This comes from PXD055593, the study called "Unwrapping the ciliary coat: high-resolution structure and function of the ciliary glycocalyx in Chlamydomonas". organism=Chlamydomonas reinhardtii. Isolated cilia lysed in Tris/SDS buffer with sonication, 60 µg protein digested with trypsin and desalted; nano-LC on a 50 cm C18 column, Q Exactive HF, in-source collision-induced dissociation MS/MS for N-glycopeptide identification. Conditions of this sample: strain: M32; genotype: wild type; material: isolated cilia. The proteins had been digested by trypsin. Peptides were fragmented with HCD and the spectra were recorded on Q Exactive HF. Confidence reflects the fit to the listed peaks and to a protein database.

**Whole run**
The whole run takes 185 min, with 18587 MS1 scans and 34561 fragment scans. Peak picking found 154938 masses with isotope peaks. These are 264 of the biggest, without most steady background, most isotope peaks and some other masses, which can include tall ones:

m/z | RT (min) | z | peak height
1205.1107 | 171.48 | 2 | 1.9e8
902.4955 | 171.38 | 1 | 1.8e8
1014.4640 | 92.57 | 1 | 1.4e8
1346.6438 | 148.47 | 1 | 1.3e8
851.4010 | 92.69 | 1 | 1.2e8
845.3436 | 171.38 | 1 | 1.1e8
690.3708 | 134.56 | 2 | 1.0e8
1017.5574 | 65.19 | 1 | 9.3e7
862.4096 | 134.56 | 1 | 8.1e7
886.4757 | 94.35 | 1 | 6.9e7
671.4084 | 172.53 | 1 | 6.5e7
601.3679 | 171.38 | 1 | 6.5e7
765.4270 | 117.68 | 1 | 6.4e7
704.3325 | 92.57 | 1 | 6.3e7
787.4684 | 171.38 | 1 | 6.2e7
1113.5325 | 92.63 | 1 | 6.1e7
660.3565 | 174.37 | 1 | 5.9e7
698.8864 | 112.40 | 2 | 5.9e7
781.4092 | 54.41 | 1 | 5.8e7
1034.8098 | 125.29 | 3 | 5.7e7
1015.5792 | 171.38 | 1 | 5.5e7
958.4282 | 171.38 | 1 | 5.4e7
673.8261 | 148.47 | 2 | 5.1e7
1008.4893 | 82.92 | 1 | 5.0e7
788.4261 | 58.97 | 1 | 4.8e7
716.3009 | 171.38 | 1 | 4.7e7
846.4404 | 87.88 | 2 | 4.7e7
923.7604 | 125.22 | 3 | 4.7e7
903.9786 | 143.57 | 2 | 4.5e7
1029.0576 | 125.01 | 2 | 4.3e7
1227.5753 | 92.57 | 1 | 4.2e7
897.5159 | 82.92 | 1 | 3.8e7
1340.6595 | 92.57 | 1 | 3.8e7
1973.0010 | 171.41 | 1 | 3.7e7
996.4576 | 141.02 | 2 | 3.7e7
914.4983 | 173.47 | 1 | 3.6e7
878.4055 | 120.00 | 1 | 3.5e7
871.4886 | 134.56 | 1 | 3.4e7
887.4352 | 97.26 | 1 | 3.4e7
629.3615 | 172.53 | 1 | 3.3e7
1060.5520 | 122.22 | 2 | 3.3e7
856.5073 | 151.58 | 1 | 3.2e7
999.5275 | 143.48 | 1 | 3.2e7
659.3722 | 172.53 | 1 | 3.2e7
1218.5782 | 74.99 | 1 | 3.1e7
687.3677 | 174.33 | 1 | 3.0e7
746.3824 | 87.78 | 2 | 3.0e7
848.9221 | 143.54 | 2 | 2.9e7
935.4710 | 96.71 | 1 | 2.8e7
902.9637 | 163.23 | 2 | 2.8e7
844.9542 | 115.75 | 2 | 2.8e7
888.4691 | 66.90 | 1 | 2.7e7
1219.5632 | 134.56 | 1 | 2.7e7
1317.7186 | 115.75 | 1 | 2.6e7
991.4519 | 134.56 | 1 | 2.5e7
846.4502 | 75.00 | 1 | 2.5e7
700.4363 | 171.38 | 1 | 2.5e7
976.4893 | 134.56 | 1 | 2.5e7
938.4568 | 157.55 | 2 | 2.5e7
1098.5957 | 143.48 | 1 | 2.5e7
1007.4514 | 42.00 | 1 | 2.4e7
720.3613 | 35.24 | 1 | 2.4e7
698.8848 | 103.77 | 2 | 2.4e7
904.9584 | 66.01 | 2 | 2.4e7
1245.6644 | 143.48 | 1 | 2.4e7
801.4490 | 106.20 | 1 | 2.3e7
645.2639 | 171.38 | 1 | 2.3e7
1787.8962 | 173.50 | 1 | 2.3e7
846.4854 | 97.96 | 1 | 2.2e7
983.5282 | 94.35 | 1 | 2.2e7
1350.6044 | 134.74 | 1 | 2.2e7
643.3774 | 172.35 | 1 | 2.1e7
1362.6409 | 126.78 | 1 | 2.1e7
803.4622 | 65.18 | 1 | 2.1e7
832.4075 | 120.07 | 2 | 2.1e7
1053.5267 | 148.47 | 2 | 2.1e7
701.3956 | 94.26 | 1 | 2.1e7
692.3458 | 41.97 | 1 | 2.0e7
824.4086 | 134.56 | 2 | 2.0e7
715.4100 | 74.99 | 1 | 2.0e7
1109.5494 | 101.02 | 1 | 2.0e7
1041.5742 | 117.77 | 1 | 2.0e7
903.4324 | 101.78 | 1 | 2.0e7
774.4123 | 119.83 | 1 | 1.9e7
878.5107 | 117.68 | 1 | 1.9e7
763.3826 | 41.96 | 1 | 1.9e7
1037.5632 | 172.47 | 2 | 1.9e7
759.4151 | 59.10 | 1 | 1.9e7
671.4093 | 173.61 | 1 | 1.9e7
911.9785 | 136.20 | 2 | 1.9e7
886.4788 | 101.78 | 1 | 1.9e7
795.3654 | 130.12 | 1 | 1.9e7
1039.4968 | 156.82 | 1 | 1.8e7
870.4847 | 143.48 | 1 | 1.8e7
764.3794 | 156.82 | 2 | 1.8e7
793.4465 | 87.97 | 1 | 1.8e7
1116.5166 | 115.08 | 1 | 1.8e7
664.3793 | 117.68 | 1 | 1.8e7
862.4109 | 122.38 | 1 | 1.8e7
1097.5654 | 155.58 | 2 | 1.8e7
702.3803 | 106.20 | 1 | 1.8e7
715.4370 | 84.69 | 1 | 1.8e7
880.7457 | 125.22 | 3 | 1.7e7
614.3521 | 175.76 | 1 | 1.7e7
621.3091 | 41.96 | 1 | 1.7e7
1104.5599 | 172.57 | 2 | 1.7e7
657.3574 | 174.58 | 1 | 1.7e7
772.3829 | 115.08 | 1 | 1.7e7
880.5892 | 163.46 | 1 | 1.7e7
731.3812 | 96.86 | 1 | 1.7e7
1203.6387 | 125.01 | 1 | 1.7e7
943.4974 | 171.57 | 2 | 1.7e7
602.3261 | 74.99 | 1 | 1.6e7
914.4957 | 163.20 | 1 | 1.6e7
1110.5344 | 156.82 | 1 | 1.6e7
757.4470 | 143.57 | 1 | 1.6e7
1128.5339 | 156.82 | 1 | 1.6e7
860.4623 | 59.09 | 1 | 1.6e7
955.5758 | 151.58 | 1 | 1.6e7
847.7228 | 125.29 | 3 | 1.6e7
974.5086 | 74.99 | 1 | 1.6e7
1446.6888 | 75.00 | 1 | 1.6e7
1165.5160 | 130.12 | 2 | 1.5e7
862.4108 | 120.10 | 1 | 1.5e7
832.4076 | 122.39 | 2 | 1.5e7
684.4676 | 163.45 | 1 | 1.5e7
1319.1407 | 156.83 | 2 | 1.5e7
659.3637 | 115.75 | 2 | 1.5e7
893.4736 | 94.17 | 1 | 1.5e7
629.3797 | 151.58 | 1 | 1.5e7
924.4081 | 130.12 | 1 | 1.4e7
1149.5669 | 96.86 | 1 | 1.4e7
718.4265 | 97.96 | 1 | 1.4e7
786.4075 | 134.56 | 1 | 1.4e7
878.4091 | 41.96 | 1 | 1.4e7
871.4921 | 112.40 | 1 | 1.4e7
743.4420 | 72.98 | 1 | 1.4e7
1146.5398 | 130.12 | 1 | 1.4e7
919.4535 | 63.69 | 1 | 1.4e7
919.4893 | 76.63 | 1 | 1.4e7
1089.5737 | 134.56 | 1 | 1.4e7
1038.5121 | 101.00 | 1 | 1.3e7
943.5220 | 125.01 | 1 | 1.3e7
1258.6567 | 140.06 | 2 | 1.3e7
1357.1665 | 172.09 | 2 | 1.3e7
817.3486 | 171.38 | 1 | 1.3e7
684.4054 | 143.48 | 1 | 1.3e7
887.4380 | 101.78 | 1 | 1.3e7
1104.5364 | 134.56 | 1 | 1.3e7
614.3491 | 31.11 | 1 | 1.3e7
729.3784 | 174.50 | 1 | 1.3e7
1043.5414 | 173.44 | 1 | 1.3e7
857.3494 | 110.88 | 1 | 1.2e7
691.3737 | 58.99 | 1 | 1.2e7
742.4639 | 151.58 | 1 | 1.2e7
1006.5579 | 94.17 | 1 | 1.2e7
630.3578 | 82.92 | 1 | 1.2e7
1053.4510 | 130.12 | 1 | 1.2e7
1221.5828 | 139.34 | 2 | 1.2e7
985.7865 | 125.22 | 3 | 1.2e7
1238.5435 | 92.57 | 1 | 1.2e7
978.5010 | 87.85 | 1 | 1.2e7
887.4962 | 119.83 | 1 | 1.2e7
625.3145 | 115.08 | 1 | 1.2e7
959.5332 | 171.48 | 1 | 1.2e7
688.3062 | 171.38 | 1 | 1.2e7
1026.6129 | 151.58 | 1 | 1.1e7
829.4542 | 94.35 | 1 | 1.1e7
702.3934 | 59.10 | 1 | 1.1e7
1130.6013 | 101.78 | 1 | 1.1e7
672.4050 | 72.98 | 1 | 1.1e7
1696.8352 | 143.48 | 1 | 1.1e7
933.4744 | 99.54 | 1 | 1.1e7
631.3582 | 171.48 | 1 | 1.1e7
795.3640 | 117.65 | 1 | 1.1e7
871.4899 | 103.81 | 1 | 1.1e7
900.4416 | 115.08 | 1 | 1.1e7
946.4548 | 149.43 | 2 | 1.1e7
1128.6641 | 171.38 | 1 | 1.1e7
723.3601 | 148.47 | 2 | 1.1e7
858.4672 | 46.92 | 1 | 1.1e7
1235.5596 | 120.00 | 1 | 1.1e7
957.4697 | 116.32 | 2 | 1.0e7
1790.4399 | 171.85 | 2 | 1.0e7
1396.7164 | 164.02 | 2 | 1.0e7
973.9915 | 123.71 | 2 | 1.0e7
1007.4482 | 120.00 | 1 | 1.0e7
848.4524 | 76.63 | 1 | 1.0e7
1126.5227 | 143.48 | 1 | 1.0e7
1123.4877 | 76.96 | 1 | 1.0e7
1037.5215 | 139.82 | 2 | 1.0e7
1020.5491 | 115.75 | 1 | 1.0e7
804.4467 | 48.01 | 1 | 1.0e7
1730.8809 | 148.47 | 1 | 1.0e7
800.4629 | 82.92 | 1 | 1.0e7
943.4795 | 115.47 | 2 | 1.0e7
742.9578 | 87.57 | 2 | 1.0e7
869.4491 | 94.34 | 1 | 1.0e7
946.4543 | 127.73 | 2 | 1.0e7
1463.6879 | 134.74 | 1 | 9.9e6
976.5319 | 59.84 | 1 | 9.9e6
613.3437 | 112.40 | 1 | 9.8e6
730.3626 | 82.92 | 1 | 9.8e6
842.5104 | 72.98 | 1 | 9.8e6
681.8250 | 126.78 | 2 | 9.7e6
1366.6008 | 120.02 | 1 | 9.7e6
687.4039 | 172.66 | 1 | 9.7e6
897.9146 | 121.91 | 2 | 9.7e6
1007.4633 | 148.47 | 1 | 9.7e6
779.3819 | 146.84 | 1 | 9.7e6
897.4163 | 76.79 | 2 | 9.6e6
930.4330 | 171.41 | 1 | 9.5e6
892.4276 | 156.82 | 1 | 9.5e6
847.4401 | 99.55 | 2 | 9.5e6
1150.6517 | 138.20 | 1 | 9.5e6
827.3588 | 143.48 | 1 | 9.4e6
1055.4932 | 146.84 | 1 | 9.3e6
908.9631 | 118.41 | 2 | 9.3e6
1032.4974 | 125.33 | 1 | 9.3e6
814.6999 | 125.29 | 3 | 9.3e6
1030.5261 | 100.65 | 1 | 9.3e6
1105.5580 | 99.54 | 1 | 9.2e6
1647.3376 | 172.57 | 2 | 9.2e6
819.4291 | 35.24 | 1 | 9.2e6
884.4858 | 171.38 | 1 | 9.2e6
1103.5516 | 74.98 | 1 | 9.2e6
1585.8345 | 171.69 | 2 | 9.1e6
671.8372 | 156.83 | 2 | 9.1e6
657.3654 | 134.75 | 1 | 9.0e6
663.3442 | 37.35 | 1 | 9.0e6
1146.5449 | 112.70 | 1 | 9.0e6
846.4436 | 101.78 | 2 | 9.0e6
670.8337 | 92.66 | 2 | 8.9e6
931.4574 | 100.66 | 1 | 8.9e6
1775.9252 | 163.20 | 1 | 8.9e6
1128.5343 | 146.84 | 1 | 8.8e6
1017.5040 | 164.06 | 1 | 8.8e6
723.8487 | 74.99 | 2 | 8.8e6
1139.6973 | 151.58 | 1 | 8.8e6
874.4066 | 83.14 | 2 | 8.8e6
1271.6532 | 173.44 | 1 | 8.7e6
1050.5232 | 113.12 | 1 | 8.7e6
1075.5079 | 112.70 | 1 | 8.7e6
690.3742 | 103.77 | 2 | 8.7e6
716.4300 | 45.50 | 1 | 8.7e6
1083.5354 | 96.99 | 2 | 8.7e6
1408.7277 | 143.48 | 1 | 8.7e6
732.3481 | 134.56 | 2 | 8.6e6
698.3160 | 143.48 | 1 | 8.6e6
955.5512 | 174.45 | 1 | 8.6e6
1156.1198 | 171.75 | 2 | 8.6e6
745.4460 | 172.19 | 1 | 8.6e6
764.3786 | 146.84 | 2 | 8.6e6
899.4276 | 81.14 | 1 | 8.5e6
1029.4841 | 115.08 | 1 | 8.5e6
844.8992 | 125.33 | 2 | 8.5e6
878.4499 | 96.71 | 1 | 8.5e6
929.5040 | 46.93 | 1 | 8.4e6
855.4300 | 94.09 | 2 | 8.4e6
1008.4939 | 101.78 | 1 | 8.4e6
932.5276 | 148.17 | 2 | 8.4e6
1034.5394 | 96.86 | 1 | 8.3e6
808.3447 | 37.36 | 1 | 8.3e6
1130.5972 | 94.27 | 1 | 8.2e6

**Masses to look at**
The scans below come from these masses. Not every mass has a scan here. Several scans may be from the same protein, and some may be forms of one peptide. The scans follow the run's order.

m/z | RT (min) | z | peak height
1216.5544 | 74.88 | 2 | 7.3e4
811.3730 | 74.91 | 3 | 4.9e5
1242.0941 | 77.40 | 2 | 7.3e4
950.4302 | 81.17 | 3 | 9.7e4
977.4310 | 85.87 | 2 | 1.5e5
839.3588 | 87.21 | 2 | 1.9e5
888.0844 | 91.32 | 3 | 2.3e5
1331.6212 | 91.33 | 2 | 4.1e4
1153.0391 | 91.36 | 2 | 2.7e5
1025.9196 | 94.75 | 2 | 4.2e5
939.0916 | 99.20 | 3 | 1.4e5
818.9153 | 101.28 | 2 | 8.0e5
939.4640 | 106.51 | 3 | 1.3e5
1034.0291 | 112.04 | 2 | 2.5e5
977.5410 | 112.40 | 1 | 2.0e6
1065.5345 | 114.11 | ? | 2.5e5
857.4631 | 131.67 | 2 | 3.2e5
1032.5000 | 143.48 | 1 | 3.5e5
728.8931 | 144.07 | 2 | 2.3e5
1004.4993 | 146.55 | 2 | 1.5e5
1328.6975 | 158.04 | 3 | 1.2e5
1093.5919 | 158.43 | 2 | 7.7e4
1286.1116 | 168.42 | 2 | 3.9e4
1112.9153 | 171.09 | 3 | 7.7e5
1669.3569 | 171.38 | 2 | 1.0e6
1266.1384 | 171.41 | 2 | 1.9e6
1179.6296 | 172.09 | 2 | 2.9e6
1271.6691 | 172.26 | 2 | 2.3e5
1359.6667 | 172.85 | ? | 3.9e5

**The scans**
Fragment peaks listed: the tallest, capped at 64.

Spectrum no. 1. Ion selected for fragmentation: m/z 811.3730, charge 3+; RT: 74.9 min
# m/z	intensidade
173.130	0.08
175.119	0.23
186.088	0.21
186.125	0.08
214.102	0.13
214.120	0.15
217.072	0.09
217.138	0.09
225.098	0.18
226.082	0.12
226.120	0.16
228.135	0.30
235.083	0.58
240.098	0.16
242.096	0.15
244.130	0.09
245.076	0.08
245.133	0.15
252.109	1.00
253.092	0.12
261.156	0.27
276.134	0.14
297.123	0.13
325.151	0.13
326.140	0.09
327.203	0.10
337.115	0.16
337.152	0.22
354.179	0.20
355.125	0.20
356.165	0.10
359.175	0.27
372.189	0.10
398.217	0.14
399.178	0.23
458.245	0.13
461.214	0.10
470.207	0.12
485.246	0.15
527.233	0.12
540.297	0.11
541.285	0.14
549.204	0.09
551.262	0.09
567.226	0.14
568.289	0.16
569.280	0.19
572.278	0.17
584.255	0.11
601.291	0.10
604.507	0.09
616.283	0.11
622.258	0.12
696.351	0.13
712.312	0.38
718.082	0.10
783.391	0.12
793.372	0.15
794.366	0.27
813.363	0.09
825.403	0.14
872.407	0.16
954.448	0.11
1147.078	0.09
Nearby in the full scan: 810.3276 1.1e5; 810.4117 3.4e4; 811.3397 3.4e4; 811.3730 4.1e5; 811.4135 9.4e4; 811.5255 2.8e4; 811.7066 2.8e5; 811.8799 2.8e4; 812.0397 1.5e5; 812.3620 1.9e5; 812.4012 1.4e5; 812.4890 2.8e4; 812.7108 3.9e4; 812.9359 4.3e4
Potential peptides:
* NHFQGQIEQYSIDYHSSHNK (0.99)
Source protein: Uncharacterized protein (CHLRE_12g531800v5, A8IVW2)
Explained peaks: 235.083 (b(2)-NH3); 244.130 (y(2)-NH3); 252.109 (b(2)); 261.156 (y(2)); 398.217 (y(3)); 399.178 (b(3)); 461.214 (FQGQ internal); 485.246 (y(4)); 527.233 (b(4)); 567.226 (b(5)-NH3); 572.278 (y(5)); 584.255 (b(5)); 712.312 (b(6)); 825.403 (b(7)); 872.407 (y(7)); 954.448 (b(8))

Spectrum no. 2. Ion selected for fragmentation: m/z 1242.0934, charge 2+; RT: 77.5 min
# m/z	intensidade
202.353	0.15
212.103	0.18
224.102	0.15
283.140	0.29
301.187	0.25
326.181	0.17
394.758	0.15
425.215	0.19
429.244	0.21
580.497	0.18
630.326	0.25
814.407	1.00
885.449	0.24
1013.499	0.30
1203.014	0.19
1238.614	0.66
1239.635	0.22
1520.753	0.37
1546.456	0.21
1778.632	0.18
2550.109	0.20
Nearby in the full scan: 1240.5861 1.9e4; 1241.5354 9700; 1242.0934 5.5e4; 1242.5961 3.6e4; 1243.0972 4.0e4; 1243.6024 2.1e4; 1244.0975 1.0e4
Potential peptides:
* LYQGGAGAGGMPGGAPGAGAAPSGGSGAGPK (0.90)
Source protein: a variant or close relative of Heat shock 70 kDa protein (HSP70, P25840)
Explained peaks: 212.103 (PGG internal); 283.140 (PGGA internal); 301.187 (y(3)); 425.215 (PGAGAA internal); 429.244 (y(5)); 630.326 (y(8)); 814.407 (y(10)); 885.449 (y(11)); 1013.499 (y(13)); 1238.614 (y(16)); 1520.753 (y(20))

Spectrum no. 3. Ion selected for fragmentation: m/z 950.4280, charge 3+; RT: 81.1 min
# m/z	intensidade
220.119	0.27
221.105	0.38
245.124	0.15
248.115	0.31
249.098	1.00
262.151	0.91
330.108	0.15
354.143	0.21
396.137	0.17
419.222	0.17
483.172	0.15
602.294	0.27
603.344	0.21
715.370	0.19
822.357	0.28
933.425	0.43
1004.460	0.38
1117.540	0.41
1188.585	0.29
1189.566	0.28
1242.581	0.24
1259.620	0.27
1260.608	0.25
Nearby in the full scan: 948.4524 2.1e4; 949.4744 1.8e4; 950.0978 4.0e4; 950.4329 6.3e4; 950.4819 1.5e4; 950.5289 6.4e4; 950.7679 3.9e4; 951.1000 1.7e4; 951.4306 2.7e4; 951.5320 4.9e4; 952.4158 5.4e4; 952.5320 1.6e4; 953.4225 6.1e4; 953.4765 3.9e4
Potential peptides:
* Q(+0.98)HM(+15.99)SASYSSGLASHEAALAAAGGHYDSR (0.35)
* QHM(+15.99)SASYSSGLASHEAALAAAGGHYDSR picked at isotope +1 (0.25)
Source protein: Uncharacterized protein (CHLRE_12g531800v5, A8IVW2), if the peptide is right
Explained peaks (best match): 245.124 (y(2)-NH3); 249.098 (b(2)-H2O); 262.151 (y(2)); 354.143 (SHE internal); 396.137 (b(3)-H2O); 483.172 (b(4)-H2O); 822.357 (b(16)-H2O²⁺); 933.425 (y(9)); 1004.460 (y(10)); 1117.540 (y(11)); 1188.585 (y(12)); 1242.581 (y(13)-NH3); 1259.620 (y(13))

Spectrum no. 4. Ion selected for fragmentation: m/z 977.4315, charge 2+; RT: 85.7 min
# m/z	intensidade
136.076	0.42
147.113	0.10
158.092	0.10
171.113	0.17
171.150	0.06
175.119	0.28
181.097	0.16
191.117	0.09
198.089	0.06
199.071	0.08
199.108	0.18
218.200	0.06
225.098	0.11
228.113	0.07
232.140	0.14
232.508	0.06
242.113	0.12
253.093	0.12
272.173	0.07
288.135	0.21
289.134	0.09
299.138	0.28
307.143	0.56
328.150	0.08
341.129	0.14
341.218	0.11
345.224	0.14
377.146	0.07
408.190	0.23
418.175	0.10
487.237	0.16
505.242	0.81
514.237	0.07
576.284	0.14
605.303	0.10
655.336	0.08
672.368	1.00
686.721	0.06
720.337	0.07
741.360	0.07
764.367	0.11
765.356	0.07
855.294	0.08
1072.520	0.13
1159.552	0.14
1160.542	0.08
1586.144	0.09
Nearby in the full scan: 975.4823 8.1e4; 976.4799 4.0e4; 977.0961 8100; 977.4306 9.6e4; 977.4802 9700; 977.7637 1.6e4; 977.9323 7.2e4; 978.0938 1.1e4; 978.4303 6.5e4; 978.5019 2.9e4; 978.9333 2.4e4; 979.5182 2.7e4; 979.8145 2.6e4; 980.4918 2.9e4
Potential peptides:
* YYDTDHSGDLDPTELGR (0.90)
Source protein: EF-hand domain-containing protein (CHLRE_16g693204v5, A0A2K3CSE6)
Explained peaks: 136.076 (Y immonium); 158.092 (y(1)-NH3); 175.119 (y(1)); 232.140 (y(2)); 299.138 (a(2)); 328.150 (PTE internal); 345.224 (y(3)); 655.336 (y(6)-NH3); 672.368 (y(6)); 1072.520 (y(10)); 1159.552 (y(11))

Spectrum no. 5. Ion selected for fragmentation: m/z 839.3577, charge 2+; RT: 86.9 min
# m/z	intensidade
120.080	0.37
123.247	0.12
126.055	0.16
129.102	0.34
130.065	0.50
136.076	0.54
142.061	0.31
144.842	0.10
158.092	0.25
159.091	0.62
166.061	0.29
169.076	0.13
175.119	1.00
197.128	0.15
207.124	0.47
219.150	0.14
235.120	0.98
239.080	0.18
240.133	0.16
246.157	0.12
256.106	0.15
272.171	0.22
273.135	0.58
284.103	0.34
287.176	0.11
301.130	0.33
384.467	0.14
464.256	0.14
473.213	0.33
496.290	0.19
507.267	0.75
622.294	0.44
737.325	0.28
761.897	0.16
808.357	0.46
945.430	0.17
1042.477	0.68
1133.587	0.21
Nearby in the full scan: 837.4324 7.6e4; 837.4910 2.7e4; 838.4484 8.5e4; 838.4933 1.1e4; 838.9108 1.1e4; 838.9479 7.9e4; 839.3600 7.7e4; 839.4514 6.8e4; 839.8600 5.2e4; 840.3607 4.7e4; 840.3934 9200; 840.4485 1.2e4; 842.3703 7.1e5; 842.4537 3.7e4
Potential peptides:
* NWGYDPHADDFNAR (0.99)
Source protein: Flagellar associated protein (CHLRE_05g238280v5, A0A2K3DSZ7)
Explained peaks: 120.080 (F immonium); 136.076 (Y immonium); 158.092 (y(1)-NH3); 159.091 (W immonium); 175.119 (y(1)); 207.124 (PH-CO internal); 235.120 (PH internal); 246.157 (y(2)); 273.135 (a(2)); 284.103 (b(2)-NH3); 301.130 (b(2)); 473.213 (y(8)²⁺); 507.267 (y(4)); 622.294 (y(5)); 737.325 (y(6)); 808.357 (y(7)); 945.430 (y(8)); 1042.477 (y(9))

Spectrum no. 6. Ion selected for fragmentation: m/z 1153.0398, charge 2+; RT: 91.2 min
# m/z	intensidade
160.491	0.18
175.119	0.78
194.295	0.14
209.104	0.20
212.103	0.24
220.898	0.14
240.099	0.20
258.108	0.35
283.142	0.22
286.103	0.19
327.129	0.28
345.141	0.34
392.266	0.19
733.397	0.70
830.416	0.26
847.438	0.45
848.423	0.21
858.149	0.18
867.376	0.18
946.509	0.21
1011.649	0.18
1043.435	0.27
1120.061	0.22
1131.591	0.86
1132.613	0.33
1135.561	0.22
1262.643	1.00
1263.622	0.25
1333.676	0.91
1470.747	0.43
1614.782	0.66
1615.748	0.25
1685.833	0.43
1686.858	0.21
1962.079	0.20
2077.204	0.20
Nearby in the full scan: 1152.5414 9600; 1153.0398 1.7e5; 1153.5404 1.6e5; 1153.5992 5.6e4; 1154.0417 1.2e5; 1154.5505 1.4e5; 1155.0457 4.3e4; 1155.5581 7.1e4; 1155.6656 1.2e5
Potential peptides:
* STSSEQAGSHAMGQVNPNAYLR (0.90)
Source protein: Uncharacterized protein (CHLRE_12g531800v5, A8IVW2)
Explained peaks: 175.119 (y(1)); 209.104 (HA internal); 212.103 (NP internal); 258.108 (b(3)-H2O); 283.142 (PNA internal); 345.141 (b(4)-H2O); 733.397 (y(6)); 830.416 (y(7)-NH3); 847.438 (y(7)); 946.509 (y(8)); 1043.435 (b(11)); 1131.591 (y(10)); 1262.643 (y(11)); 1333.676 (y(12)); 1470.747 (y(13)); 1614.782 (y(15)); 1685.833 (y(16))

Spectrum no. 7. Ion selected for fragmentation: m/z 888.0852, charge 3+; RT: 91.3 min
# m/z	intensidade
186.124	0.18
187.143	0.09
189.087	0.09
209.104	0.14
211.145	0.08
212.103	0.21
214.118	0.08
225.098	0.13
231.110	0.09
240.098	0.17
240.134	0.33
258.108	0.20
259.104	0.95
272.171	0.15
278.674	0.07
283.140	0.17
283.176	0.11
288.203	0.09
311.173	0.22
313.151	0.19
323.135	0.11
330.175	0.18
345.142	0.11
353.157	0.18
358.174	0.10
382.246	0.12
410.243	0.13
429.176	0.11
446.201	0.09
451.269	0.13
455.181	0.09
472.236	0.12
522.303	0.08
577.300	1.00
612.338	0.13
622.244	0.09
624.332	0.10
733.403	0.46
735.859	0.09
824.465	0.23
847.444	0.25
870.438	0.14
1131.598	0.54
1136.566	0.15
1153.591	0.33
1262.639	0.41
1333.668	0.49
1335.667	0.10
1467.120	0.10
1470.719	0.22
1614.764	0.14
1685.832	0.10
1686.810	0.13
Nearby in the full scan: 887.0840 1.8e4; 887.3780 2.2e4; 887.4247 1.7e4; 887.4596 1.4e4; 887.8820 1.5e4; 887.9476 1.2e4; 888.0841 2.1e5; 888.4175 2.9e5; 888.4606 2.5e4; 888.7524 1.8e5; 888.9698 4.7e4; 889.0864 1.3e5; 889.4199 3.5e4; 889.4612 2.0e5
Against scan 6, the neutral mass is about 357.17 Da heavier. Shared peaks include scan 6's y(6), y(7), y(10), y(11), y(12), y(13), y(15) and y(16).
Potential peptides:
* SGNVSTSSEQAGSHAMGQVNPNAYLR (0.99)
Source protein: Uncharacterized protein (CHLRE_12g531800v5, A8IVW2)
Explained peaks: 231.110 (a(3)); 259.104 (b(3)); 283.140 (PNA internal); 288.203 (y(2)); 311.173 (VNP internal); 330.175 (a(4)); 345.142 (SEQ internal); 353.157 (AGSH internal); 358.174 (b(4)); 446.201 (PNAY internal); 451.269 (y(3)); 522.303 (y(4)); 733.403 (y(6)); 735.859 (y(13)²⁺); 847.444 (y(7)); 1131.598 (y(10)); 1262.639 (y(11)); 1333.668 (y(12)); 1470.719 (y(13)); 1614.764 (y(15)); 1685.832 (y(16))

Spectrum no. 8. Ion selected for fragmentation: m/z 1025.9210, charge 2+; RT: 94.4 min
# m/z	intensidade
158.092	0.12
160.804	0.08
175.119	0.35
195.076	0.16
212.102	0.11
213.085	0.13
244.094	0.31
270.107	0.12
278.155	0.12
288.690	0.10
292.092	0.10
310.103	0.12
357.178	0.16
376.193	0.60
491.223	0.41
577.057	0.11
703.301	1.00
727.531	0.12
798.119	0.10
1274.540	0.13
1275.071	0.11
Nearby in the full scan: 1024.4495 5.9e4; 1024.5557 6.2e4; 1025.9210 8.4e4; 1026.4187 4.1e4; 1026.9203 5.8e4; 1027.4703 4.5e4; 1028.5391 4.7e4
Potential peptides:
* NPDTGEYPDFPDPDDGGSR (0.90)
Source protein: ATPase AAA-type core domain-containing protein (CHLRE_07g325762v5, A0A2K3DJI6)
Explained peaks: 158.092 (y(1)-NH3); 175.119 (y(1)); 195.076 (b(2)-NH3); 212.102 (b(2)); 213.085 (PD internal); 310.103 (b(3)-NH3); 376.193 (y(4)); 491.223 (y(5)); 703.301 (y(7)); 1274.540 (y(12))

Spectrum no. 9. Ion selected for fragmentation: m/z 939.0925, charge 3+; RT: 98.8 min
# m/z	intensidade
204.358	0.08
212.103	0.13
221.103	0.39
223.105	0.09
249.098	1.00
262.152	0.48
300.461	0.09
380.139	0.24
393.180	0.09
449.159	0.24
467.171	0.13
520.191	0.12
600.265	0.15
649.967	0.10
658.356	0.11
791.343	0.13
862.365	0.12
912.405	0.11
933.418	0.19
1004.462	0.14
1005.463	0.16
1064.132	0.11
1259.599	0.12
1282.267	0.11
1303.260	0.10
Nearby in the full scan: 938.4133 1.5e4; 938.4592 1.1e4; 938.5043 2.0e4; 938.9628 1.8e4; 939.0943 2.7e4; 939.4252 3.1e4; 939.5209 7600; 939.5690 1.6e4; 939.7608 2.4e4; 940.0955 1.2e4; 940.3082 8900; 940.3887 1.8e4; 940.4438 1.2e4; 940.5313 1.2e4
Potential peptides:
* (-17.03)-QHMSASYSSGLASHEAALAAAGGHYDSR (0.90)
Source protein: Uncharacterized protein (CHLRE_12g531800v5, A8IVW2)
Explained peaks: 221.103 (a(2)); 249.098 (b(2)); 262.152 (y(2)); 380.139 (b(3)); 449.159 (b(4)-H2O); 467.171 (b(4)); 791.343 (y(7)); 933.418 (y(9)); 1004.462 (y(10)); 1005.463 (y(10) 13C)

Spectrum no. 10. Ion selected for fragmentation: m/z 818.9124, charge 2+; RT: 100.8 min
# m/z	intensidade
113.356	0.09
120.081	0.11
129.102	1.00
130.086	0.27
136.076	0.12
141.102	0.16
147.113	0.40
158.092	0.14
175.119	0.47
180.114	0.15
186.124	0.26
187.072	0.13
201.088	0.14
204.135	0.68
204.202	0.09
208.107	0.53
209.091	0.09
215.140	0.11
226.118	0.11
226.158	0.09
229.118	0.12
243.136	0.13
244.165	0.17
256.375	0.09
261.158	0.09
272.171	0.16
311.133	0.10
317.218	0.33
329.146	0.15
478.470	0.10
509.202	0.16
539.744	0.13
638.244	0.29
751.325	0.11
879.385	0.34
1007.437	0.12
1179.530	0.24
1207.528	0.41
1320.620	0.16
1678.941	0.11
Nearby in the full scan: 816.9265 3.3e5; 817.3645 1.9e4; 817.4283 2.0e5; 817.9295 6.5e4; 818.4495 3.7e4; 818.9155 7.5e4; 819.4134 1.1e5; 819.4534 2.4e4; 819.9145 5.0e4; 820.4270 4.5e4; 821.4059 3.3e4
Potential peptides:
* QPGED(-18.01)ELQQAEILGK (0.25)
* QPGEDELQQAE(-18.01)ILGK (0.25)
* QPGEDE(-18.01)LQQAEILGK (0.20)
* QPGE(-18.01)DELQQAEILGK (0.15)
Source protein: NAD(P)H dehydrogenase (quinone) (CHLRE_10g456050v5, Q19VH4)
Explained peaks (best match): 129.102 (y(1)-H2O); 130.086 (y(1)-NH3); 147.113 (y(1)); 186.124 (y(2)-H2O); 187.072 (GE internal); 201.088 (AE internal); 204.135 (y(2)); 208.107 (b(2)-H2O); 209.091 (b(2)-NH3); 215.140 (EL-CO internal); 226.118 (b(2)); 243.136 (EL internal); 311.133 (QAE-H2O internal); 317.218 (y(3)); 329.146 (QAE internal); 509.202 (b(5)); 638.244 (b(6)); 751.325 (b(7)); 879.385 (b(8)); 1007.437 (b(9)); 1179.530 (a(11)); 1207.528 (b(11)); 1320.620 (b(12))

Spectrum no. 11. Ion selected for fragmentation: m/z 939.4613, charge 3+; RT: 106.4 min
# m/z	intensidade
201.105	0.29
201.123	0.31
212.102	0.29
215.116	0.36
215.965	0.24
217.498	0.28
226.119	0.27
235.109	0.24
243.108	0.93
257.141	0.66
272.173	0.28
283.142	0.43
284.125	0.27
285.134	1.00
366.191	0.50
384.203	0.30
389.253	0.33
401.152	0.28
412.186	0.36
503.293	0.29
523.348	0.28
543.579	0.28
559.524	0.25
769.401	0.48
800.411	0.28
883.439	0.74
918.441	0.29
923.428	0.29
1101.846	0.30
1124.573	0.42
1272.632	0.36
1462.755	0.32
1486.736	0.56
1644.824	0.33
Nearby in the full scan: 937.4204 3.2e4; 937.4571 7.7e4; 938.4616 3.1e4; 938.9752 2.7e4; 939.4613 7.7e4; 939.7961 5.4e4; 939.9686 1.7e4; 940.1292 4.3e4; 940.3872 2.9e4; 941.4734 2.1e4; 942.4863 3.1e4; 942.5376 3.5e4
Potential peptides:
* GGQASTTSLGSPGAGTSQFQINHENTLR (0.90)
Source protein: Uncharacterized protein (CHLRE_12g531800v5, A8IVW2)
Explained peaks: 215.116 (a(3)); 226.119 (PGA internal); 243.108 (b(3)); 283.142 (PGAG internal); 389.253 (y(3)); 503.293 (y(4)); 769.401 (y(6)); 883.439 (y(7)); 1124.573 (y(9)); 1486.736 (y(12)); 1644.824 (y(14))

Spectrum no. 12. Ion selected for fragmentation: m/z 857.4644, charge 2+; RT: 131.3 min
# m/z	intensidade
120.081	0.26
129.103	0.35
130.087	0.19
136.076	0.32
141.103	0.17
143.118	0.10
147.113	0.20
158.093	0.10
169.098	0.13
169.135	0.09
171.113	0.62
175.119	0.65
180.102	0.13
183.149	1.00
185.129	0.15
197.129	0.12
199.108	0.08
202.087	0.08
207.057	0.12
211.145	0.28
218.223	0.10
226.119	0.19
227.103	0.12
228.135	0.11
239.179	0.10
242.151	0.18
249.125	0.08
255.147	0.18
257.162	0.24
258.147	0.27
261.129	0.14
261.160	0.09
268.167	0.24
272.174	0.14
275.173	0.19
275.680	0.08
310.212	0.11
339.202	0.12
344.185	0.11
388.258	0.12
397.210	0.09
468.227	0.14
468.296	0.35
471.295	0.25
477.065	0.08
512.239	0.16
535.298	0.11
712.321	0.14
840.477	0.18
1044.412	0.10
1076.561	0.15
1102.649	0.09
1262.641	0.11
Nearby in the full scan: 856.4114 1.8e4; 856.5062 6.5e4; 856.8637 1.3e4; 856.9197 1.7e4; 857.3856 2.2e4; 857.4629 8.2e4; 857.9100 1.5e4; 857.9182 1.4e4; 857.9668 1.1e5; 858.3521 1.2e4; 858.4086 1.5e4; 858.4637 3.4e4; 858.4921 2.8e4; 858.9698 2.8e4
Potential peptides:
* IGAPLGEDEAILM(+15.99)IQK (0.99)
Source protein: ATPase AAA-type core domain-containing protein (CHLRE_07g325762v5, A0A2K3DJI6)
Explained peaks: 129.103 (y(1)-H2O); 130.087 (y(1)-NH3); 143.118 (a(2)); 147.113 (y(1)); 171.113 (b(2)); 226.119 (GAP internal); 242.151 (b(3)); 257.162 (y(2)-H2O); 258.147 (y(2)-NH3); 268.167 (PLG internal); 275.173 (y(2)); 339.202 (b(4)); 388.258 (y(3)); 397.210 (PLGE internal); 471.295 (y(4)-CH4SO); 512.239 (PLGED internal); 535.298 (y(4)); 1076.561 (y(9)); 1262.641 (y(11))

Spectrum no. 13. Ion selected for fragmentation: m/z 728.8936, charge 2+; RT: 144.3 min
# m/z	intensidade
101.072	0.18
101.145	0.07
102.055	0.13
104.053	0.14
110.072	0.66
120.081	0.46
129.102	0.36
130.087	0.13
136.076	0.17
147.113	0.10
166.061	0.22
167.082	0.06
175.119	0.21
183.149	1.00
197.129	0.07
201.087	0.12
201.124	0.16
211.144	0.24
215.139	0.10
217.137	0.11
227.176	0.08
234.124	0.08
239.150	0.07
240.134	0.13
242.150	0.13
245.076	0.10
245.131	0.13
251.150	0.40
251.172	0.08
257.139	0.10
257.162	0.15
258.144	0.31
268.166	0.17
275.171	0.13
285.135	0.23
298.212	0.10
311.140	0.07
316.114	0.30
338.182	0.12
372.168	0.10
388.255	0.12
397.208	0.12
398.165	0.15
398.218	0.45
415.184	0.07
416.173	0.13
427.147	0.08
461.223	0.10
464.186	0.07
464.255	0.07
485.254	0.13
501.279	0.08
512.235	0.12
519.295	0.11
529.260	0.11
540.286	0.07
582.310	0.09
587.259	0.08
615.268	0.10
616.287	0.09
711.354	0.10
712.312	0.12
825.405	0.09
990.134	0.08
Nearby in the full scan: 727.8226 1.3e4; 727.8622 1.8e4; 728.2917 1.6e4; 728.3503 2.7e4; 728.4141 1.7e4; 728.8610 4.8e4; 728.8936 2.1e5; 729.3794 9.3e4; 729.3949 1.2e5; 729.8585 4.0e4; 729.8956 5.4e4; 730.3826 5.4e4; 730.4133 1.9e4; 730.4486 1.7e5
Against scan 12, the neutral mass is about 257.14 Da lighter. Recurring here: scan 12's y(1), y(2) and y(3).
Potential peptides:
* PLGEDEAILMIQK (0.99)
Source protein: ATPase AAA-type core domain-containing protein (CHLRE_07g325762v5, A0A2K3DJI6)
Explained peaks: 101.072 (Q immonium); 102.055 (E immonium); 104.053 (M immonium); 129.102 (y(1)-H2O); 130.087 (y(1)-NH3); 147.113 (y(1)); 183.149 (a(2)); 211.144 (b(2)); 257.162 (y(2)-H2O); 258.144 (y(2)-NH3); 268.166 (b(3)); 275.171 (y(2)); 298.212 (AIL internal); 316.114 (DEA internal); 388.255 (y(3)); 397.208 (b(4)); 415.184 (LGED internal); 512.235 (b(5)); 519.295 (y(4)); 712.312 (b(7)); 825.405 (b(8))

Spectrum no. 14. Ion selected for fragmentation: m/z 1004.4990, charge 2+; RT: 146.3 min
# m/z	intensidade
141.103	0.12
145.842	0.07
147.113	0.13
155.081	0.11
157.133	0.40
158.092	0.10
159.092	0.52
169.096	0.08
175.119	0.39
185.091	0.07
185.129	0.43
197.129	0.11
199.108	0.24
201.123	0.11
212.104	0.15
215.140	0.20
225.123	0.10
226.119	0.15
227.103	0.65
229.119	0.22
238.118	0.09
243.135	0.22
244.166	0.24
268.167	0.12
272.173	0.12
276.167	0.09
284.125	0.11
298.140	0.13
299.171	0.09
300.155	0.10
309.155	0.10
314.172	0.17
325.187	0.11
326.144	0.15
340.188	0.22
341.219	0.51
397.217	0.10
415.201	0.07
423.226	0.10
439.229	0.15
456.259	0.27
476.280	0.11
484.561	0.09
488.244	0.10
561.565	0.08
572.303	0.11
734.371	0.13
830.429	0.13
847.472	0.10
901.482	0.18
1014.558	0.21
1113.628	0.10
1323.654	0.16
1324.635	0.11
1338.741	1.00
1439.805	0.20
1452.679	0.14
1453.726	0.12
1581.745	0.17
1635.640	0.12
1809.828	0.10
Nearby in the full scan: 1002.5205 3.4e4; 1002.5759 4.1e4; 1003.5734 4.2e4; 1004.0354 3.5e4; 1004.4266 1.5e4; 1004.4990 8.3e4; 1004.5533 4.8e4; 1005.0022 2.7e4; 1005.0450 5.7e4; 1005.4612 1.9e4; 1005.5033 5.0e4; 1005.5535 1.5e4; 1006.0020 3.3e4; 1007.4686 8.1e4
Potential peptides:
* ALEIEEYQNAIEETVTR (0.99)
Source protein: Uncharacterized protein (CHLRE_12g531800v5, A8IVW2)
Explained peaks: 157.133 (a(2)); 158.092 (y(1)-NH3); 175.119 (y(1)); 185.129 (b(2)); 276.167 (y(2)); 299.171 (NAI internal); 314.172 (b(3)); 476.280 (y(4)); 734.371 (y(6)); 830.429 (y(7)-NH3); 1323.654 (y(11)); 1452.679 (y(12)); 1581.745 (y(13))

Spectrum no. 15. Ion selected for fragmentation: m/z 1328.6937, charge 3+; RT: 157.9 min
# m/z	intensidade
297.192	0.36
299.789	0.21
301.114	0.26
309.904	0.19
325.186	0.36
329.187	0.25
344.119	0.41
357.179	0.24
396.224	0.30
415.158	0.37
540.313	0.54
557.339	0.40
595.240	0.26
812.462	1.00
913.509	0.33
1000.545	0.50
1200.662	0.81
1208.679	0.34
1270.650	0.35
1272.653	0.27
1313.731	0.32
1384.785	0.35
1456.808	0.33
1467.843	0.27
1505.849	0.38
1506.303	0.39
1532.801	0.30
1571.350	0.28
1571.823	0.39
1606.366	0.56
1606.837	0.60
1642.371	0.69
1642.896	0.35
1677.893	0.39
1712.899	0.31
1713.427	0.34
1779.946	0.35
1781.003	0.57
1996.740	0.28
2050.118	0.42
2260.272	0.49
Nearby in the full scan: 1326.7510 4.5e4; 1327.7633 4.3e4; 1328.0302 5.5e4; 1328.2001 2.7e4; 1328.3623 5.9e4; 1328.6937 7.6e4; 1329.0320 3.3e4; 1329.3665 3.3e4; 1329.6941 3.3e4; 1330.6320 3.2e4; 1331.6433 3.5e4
Potential peptides:
* TLNNDAAAAMSQYN(+0.98)TRPLPATPGGIAALSISTPASPLTAR picked at isotope +2 (0.65)
* TLNNDAAAAMSQ(+0.98)YNTRPLPATPGGIAALSISTPASPLTAR picked at isotope +2 (0.20)
Source protein: Uncharacterized protein (CHLRE_12g531800v5, A8IVW2)
Explained peaks (best match): 301.114 (NDA internal); 325.186 (PGGI internal); 329.187 (b(3)); 344.119 (NND internal); 357.179 (STPA internal); 396.224 (PGGIA internal); 415.158 (NNDA internal); 540.313 (y(5)-NH3); 557.339 (y(5)); 812.462 (y(8)); 913.509 (y(9)); 1000.545 (y(10)); 1200.662 (y(12)); 1313.731 (y(13)); 1384.785 (y(14)); 1606.366 (y(32)²⁺); 1712.899 (y(35)²⁺)

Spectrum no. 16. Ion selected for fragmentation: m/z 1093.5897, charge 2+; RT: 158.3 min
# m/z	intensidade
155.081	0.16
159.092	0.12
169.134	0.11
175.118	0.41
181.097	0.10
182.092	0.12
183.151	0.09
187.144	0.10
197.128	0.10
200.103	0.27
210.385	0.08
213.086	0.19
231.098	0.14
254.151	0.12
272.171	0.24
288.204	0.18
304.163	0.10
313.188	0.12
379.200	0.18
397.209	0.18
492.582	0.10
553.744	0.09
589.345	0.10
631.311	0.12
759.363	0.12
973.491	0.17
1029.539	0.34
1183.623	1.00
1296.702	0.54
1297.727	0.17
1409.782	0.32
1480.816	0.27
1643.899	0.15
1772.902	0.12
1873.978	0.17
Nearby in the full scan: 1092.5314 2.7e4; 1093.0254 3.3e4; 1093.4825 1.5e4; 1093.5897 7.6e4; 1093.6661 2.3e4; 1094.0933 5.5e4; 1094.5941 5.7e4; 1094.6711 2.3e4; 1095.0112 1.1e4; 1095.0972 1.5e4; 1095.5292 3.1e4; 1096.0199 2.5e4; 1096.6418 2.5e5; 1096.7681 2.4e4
Potential peptides:
* QALTEYAILPLGSQFIHER (0.99)
Source protein: ATPase AAA-type core domain-containing protein (CHLRE_07g325762v5, A0A2K3DJI6)
Explained peaks: 175.118 (y(1)); 182.092 (b(2)-H2O); 200.103 (b(2)); 213.086 (TE-H2O internal); 231.098 (TE internal); 304.163 (y(2)); 313.188 (b(3)); 397.209 (b(4)-NH3); 759.363 (b(7)-H2O); 973.491 (y(8)); 1029.539 (y(18)²⁺); 1183.623 (y(10)); 1296.702 (y(11)); 1409.782 (y(12)); 1480.816 (y(13)); 1643.899 (y(14)); 1772.902 (y(15)); 1873.978 (y(16))

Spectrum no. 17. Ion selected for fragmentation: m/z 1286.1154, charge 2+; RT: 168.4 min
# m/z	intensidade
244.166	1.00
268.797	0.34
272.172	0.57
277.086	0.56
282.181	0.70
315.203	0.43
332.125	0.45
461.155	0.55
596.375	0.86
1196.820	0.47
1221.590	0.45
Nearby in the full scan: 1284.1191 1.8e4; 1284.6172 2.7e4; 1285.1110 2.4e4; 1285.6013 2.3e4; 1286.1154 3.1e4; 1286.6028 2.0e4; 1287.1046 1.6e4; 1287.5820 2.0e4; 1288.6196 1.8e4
Potential peptides:
* EAMM(+15.99)ELLDQLEAENPEDPALAPK picked at isotope +1 (0.55)
Source protein: ATPase AAA-type core domain-containing protein (CHLRE_07g325762v5, A0A2K3DJI6), if the peptide is right
Explained peaks: 244.166 (y(2)); 277.086 (M(+15.99)E internal); 282.181 (PAL internal); 315.203 (y(3)); 332.125 (b(3)); 461.155 (b(4)-H2O); 596.375 (y(6))

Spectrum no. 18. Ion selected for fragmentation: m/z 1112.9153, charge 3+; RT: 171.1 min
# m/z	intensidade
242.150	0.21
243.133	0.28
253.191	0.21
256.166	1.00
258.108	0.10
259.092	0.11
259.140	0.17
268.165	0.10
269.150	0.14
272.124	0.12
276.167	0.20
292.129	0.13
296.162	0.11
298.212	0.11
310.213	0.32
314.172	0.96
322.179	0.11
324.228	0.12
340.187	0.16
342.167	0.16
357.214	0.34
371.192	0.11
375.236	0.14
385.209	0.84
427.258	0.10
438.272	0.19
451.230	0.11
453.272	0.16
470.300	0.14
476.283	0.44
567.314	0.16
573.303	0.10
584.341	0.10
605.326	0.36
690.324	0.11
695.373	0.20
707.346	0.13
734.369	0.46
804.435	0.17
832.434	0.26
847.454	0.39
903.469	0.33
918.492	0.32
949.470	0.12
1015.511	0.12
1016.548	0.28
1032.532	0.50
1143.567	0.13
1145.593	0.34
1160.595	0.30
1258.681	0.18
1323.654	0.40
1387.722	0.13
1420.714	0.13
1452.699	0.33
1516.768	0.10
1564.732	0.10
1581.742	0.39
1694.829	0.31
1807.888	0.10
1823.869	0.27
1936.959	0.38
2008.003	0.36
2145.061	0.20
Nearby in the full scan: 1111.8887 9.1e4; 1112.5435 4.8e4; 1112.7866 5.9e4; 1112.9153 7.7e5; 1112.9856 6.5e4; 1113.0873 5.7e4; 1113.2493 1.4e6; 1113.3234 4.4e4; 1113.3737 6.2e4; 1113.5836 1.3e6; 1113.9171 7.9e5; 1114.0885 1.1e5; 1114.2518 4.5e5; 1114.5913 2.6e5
Against scan 14, the neutral mass is about 1328.74 Da heavier. The peaks in common include that scan's y(2), y(4), y(6), y(11), y(12) and y(13).
Potential peptides:
* ALAELPVLQEQHALEIEEYQNAIEETVTR (0.99)
Source protein: Uncharacterized protein (CHLRE_12g531800v5, A8IVW2)
Explained peaks: 242.150 (LQ internal); 243.133 (EL internal); 256.166 (b(3)); 258.108 (QE internal); 259.092 (EE internal); 259.140 (y(2)-NH3); 276.167 (y(2)); 292.129 (YQ internal); 296.162 (LAE-H2O internal); 310.213 (LPV internal); 314.172 (LAE internal); 322.179 (ELP-H2O internal); 340.187 (ELP internal); 357.214 (a(4)); 371.192 (LQE internal); 375.236 (y(3)); 385.209 (b(4)); 427.258 (LAEL internal); 438.272 (PVLQ internal); 451.230 (HALE internal); 476.283 (y(4)); 567.314 (PVLQE internal); 605.326 (y(5)); 695.373 (PVLQEQ internal); 734.369 (y(6)); 847.454 (y(7)); 918.492 (y(8)); 1015.511 (y(9)-NH3); 1032.532 (y(9)); 1143.567 (y(10)-NH3); 1160.595 (y(10)); 1323.654 (y(11)); 1452.699 (y(12)); 1581.742 (y(13)); 1694.829 (y(14)); 1823.869 (y(15)); 1936.959 (y(16)); 2008.003 (y(17)); 2145.061 (y(18))

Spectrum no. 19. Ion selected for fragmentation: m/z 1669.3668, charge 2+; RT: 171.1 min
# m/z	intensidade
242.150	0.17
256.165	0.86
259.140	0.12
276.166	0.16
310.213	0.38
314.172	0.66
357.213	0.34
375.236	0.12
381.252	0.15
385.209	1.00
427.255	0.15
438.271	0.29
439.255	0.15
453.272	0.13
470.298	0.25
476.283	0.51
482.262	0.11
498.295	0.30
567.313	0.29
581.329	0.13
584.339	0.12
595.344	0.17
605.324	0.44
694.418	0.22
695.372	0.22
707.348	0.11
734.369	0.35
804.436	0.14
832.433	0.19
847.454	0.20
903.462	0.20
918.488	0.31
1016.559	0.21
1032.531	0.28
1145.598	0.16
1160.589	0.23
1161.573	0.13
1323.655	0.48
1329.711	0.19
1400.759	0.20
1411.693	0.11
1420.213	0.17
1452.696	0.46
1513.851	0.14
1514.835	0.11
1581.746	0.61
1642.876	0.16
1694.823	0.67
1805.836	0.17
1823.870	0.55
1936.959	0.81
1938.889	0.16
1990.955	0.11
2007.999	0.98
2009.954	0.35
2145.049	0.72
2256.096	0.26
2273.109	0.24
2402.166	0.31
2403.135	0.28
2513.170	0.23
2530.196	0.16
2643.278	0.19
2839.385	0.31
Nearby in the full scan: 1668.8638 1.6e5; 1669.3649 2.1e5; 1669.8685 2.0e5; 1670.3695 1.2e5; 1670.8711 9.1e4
Potential peptides:
* ALAELPVLQEQHALEIEEYQNAIEETVTR picked at isotope +1 (0.99)
Source protein: Uncharacterized protein (CHLRE_12g531800v5, A8IVW2)
Explained peaks: 242.150 (LQ internal); 256.165 (b(3)); 259.140 (y(2)-NH3); 276.166 (y(2)); 310.213 (LPV internal); 314.172 (LAE internal); 357.213 (a(4)); 375.236 (y(3)); 385.209 (b(4)); 427.255 (LAEL internal); 438.271 (PVLQ internal); 439.255 (ELPV internal); 470.298 (a(5)); 476.283 (y(4)); 498.295 (b(5)); 567.313 (PVLQE internal); 595.344 (b(6)); 605.324 (y(5)); 694.418 (b(7)); 695.372 (PVLQEQ internal); 734.369 (y(6)); 847.454 (y(7)); 918.488 (y(8)); 1032.531 (y(9)); 1160.589 (y(10)); 1323.655 (y(11)); 1329.711 (b(12)); 1400.759 (b(13)); 1411.693 (y(24)-NH3²⁺); 1420.213 (y(24)²⁺); 1452.696 (y(12)); 1513.851 (b(14)); 1581.746 (y(13)); 1642.876 (b(15)); 1694.823 (y(14)); 1805.836 (y(15)-H2O); 1823.870 (y(15)); 1936.959 (y(16)); 1990.955 (y(17)-NH3); 2007.999 (y(17)); 2145.049 (y(18)); 2256.096 (y(19)-NH3); 2273.109 (y(19)); 2402.166 (y(20)); 2513.170 (y(21)-NH3); 2530.196 (y(21)); 2643.278 (y(22)); 2839.385 (y(24))

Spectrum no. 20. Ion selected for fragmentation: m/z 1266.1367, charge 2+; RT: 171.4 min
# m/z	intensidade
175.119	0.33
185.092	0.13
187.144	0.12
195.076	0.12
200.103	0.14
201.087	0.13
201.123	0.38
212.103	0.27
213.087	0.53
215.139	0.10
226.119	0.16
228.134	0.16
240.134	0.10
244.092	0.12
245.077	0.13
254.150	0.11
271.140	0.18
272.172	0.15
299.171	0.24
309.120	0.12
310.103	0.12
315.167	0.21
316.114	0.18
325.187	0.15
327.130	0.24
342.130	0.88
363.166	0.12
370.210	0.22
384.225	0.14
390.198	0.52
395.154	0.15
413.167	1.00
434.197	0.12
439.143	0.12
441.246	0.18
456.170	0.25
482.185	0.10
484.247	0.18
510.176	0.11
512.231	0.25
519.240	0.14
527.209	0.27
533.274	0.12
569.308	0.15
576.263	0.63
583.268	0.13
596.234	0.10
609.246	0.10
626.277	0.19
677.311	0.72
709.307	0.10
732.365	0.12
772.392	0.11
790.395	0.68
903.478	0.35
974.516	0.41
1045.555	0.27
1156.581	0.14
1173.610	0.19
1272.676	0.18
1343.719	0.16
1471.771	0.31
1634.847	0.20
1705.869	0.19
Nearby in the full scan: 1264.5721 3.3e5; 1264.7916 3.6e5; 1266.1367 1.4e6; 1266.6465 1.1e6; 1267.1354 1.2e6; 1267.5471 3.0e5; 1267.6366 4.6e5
Potential peptides:
* SINPDEAVAYGAAVQAAILTGEGGEK (0.99)
Source protein: Heat shock 70 kDa protein (HSP70, P25840)
Explained peaks: 200.103 (GAA internal); 201.123 (b(2)); 244.092 (GEG internal); 271.140 (QAA internal); 299.171 (AVQ internal); 315.167 (b(3)); 316.114 (DEA internal); 325.187 (INP internal); 327.130 (NPD internal); 342.130 (PDE internal); 363.166 (AYGA internal); 370.210 (AAVQ internal); 384.225 (QAAI internal); 390.198 (y(4)); 413.167 (PDEA internal); 456.170 (NPDE internal); 519.240 (y(5)); 576.263 (y(6)); 583.268 (PDEAVA internal); 677.311 (y(7)); 790.395 (y(8)); 903.478 (y(9)); 974.516 (y(10)); 1045.555 (y(11)); 1156.581 (y(12)-NH3); 1173.610 (y(12)); 1272.676 (y(13)); 1343.719 (y(14)); 1471.771 (y(16)); 1634.847 (y(17)); 1705.869 (y(18))

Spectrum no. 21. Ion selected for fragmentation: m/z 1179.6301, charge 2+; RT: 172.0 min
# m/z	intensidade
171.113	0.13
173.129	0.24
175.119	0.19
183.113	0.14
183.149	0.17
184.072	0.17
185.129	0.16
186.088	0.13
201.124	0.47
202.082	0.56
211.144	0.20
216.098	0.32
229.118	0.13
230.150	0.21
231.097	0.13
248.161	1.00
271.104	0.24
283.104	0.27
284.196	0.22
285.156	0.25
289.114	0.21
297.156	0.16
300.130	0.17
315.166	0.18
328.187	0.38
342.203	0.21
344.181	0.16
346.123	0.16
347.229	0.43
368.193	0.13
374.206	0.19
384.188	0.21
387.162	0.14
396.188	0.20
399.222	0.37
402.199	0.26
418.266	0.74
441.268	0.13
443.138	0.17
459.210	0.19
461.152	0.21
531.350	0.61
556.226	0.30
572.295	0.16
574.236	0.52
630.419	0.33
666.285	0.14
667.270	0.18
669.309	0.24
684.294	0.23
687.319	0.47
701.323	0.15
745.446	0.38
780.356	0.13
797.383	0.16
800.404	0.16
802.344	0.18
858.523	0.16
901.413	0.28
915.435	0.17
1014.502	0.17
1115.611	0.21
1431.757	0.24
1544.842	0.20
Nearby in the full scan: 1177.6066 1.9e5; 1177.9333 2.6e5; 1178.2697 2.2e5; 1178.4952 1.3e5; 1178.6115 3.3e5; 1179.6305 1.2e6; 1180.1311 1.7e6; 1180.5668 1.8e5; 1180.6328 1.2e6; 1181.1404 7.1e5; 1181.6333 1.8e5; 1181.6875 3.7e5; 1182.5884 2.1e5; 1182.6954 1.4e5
Potential peptides:
* LSNSQGNLLDDTELIDVLAVTK (0.99)
Source protein: AAA+ ATPase domain-containing protein (CHLRE_11g476050v5, A0A2K3D8D3)
Explained peaks: 171.113 (AV internal); 173.129 (a(2)); 183.113 (b(2)-H2O); 184.072 (SN-H2O internal); 185.129 (LA internal); 186.088 (QG internal); 201.124 (b(2)); 202.082 (SN internal); 216.098 (SQ internal); 229.118 (LD internal); 230.150 (y(2)-H2O); 231.097 (TE internal); 248.161 (y(2)); 271.104 (SNS-H2O internal); 284.196 (VLA internal); 285.156 (GNL internal); 289.114 (SNS internal); 297.156 (b(3)-H2O); 300.130 (QGN internal); 315.166 (b(3)); 328.187 (IDV internal); 342.203 (LLD internal); 344.181 (TEL internal); 346.123 (DTE internal); 347.229 (y(3)); 374.206 (a(4)); 384.188 (b(4)-H2O); 387.162 (NSQG internal); 399.222 (DVLA internal); 402.199 (b(4)); 418.266 (y(4)); 441.268 (LIDV internal); 459.210 (DTEL internal); 461.152 (DDTE internal); 531.350 (y(5)); 630.419 (y(6)); 684.294 (b(7)-NH3); 701.323 (b(7)); 745.446 (y(7)); 797.383 (b(8)-NH3); 858.523 (y(8)); 1431.757 (y(13)); 1544.842 (y(14))

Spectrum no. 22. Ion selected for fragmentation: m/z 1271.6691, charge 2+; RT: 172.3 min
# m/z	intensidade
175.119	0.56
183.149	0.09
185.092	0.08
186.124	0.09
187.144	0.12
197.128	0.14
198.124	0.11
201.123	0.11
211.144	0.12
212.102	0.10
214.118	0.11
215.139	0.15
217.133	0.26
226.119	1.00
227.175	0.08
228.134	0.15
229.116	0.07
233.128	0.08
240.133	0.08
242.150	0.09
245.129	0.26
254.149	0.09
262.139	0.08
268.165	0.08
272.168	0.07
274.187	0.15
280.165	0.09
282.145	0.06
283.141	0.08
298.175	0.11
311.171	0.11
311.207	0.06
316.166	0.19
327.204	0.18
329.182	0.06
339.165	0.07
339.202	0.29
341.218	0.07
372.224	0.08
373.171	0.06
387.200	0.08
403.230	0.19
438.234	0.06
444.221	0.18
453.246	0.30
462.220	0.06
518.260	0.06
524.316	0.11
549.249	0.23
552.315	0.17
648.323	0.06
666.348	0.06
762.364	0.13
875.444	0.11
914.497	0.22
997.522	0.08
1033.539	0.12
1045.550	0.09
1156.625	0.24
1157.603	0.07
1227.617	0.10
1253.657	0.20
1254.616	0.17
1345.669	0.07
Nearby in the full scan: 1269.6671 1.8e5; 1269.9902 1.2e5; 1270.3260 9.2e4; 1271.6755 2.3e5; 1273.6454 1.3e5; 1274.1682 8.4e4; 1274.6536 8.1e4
Potential peptides:
* GVPQINVIFDIDANGILNVSAEDK picked at isotope +1 (0.60)
* GVPQIN(+0.98)VIFDIDANGILNVSAEDK (0.20)
Source protein: Heat shock 70 kDa protein (HSP70, P25840), if the peptide is right
Explained peaks (best match): 254.149 (b(3)); 262.139 (y(2)); 373.171 (y(3)-H2O); 462.220 (y(4)); 549.249 (y(5)); 648.323 (y(6)); 762.364 (y(7)); 875.444 (y(8)); 1045.550 (y(10)); 1345.669 (y(13))

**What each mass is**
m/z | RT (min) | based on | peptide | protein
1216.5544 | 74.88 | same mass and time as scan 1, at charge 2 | NHFQGQIEQYSIDYHSSHNK | Uncharacterized protein (A8IVW2)
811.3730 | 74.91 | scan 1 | NHFQGQIEQYSIDYHSSHNK | Uncharacterized protein (A8IVW2)
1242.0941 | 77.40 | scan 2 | LYQGGAGAGGMPGGAPGAGAAPSGGSGAGPK | a variant or close relative of HSP70
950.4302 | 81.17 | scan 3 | Q(+0.98)HM(+15.99)SASYSSGLASHEAALAAAGGHYDSR (only a guess) | Uncharacterized protein (A8IVW2), if the peptide is right
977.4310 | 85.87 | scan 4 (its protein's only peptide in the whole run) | YYDTDHSGDLDPTELGR | EF-hand domain-containing protein (A0A2K3CSE6) (rests on one peptide)
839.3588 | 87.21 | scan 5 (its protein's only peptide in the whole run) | NWGYDPHADDFNAR | Flagellar associated protein (A0A2K3DSZ7) (rests on one peptide)
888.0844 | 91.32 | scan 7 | SGNVSTSSEQAGSHAMGQVNPNAYLR | Uncharacterized protein (A8IVW2)
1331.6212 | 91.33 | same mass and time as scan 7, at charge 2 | SGNVSTSSEQAGSHAMGQVNPNAYLR | Uncharacterized protein (A8IVW2)
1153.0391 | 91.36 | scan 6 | STSSEQAGSHAMGQVNPNAYLR | Uncharacterized protein (A8IVW2)
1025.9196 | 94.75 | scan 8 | NPDTGEYPDFPDPDDGGSR | ATPase AAA-type core domain-containing protein (A0A2K3DJI6)
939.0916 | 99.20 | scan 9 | (-17.03)-QHMSASYSSGLASHEAALAAAGGHYDSR | Uncharacterized protein (A8IVW2)
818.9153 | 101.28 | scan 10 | QPGED(-18.01)ELQQAEILGK (site uncertain) | NAD(P)H dehydrogenase (quinone) (Q19VH4)
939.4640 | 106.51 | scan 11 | GGQASTTSLGSPGAGTSQFQINHENTLR | Uncharacterized protein (A8IVW2)
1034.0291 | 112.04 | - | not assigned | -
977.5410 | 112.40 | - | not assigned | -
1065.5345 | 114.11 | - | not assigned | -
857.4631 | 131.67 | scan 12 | IGAPLGEDEAILM(+15.99)IQK | ATPase AAA-type core domain-containing protein (A0A2K3DJI6)
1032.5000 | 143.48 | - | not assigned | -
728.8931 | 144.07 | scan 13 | PLGEDEAILMIQK | ATPase AAA-type core domain-containing protein (A0A2K3DJI6)
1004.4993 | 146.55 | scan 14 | ALEIEEYQNAIEETVTR | Uncharacterized protein (A8IVW2)
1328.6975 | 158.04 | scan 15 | TLNNDAAAAMSQYN(+0.98)TRPLPATPGGIAALSISTPASPLTAR picked at isotope +2 (uncertain) | Uncharacterized protein (A8IVW2)
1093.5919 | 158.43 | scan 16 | QALTEYAILPLGSQFIHER | ATPase AAA-type core domain-containing protein (A0A2K3DJI6)
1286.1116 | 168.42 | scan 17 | EAMM(+15.99)ELLDQLEAENPEDPALAPK picked at isotope +1 (uncertain) | ATPase AAA-type core domain-containing protein (A0A2K3DJI6), if the peptide is right
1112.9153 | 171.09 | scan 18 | ALAELPVLQEQHALEIEEYQNAIEETVTR | Uncharacterized protein (A8IVW2)
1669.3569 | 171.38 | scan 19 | ALAELPVLQEQHALEIEEYQNAIEETVTR picked at isotope +1 | Uncharacterized protein (A8IVW2)
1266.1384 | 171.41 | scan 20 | SINPDEAVAYGAAVQAAILTGEGGEK | HSP70
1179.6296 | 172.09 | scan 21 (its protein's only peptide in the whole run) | LSNSQGNLLDDTELIDVLAVTK | AAA+ ATPase domain-containing protein (A0A2K3D8D3) (rests on one peptide)
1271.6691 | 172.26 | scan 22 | GVPQINVIFDIDANGILNVSAEDK picked at isotope +1 (uncertain) | HSP70, if the peptide is right
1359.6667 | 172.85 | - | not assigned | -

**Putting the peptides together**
- Scans 1, 6, 7, 9, 11, 14, 15, 18 and 19: 8 peptides of Uncharacterized protein (CHLRE_12g531800v5, A8IVW2). These scans cover residues 16-43, 47-95, 169-234 and 409-436 of its 507 residues. Scan 3 may belong here too.
- Scans 2 and 20: 2 peptides of Heat shock 70 kDa protein (HSP70, P25840) or of its close relatives. Scan 22 may belong here too.
- Scans 8, 12, 13 and 16: 4 peptides of ATPase AAA-type core domain-containing protein (CHLRE_07g325762v5, A0A2K3DJI6). These scans cover residues 156-171, 309-327 and 548-566 of its 836 residues. Scan 17 may belong here too.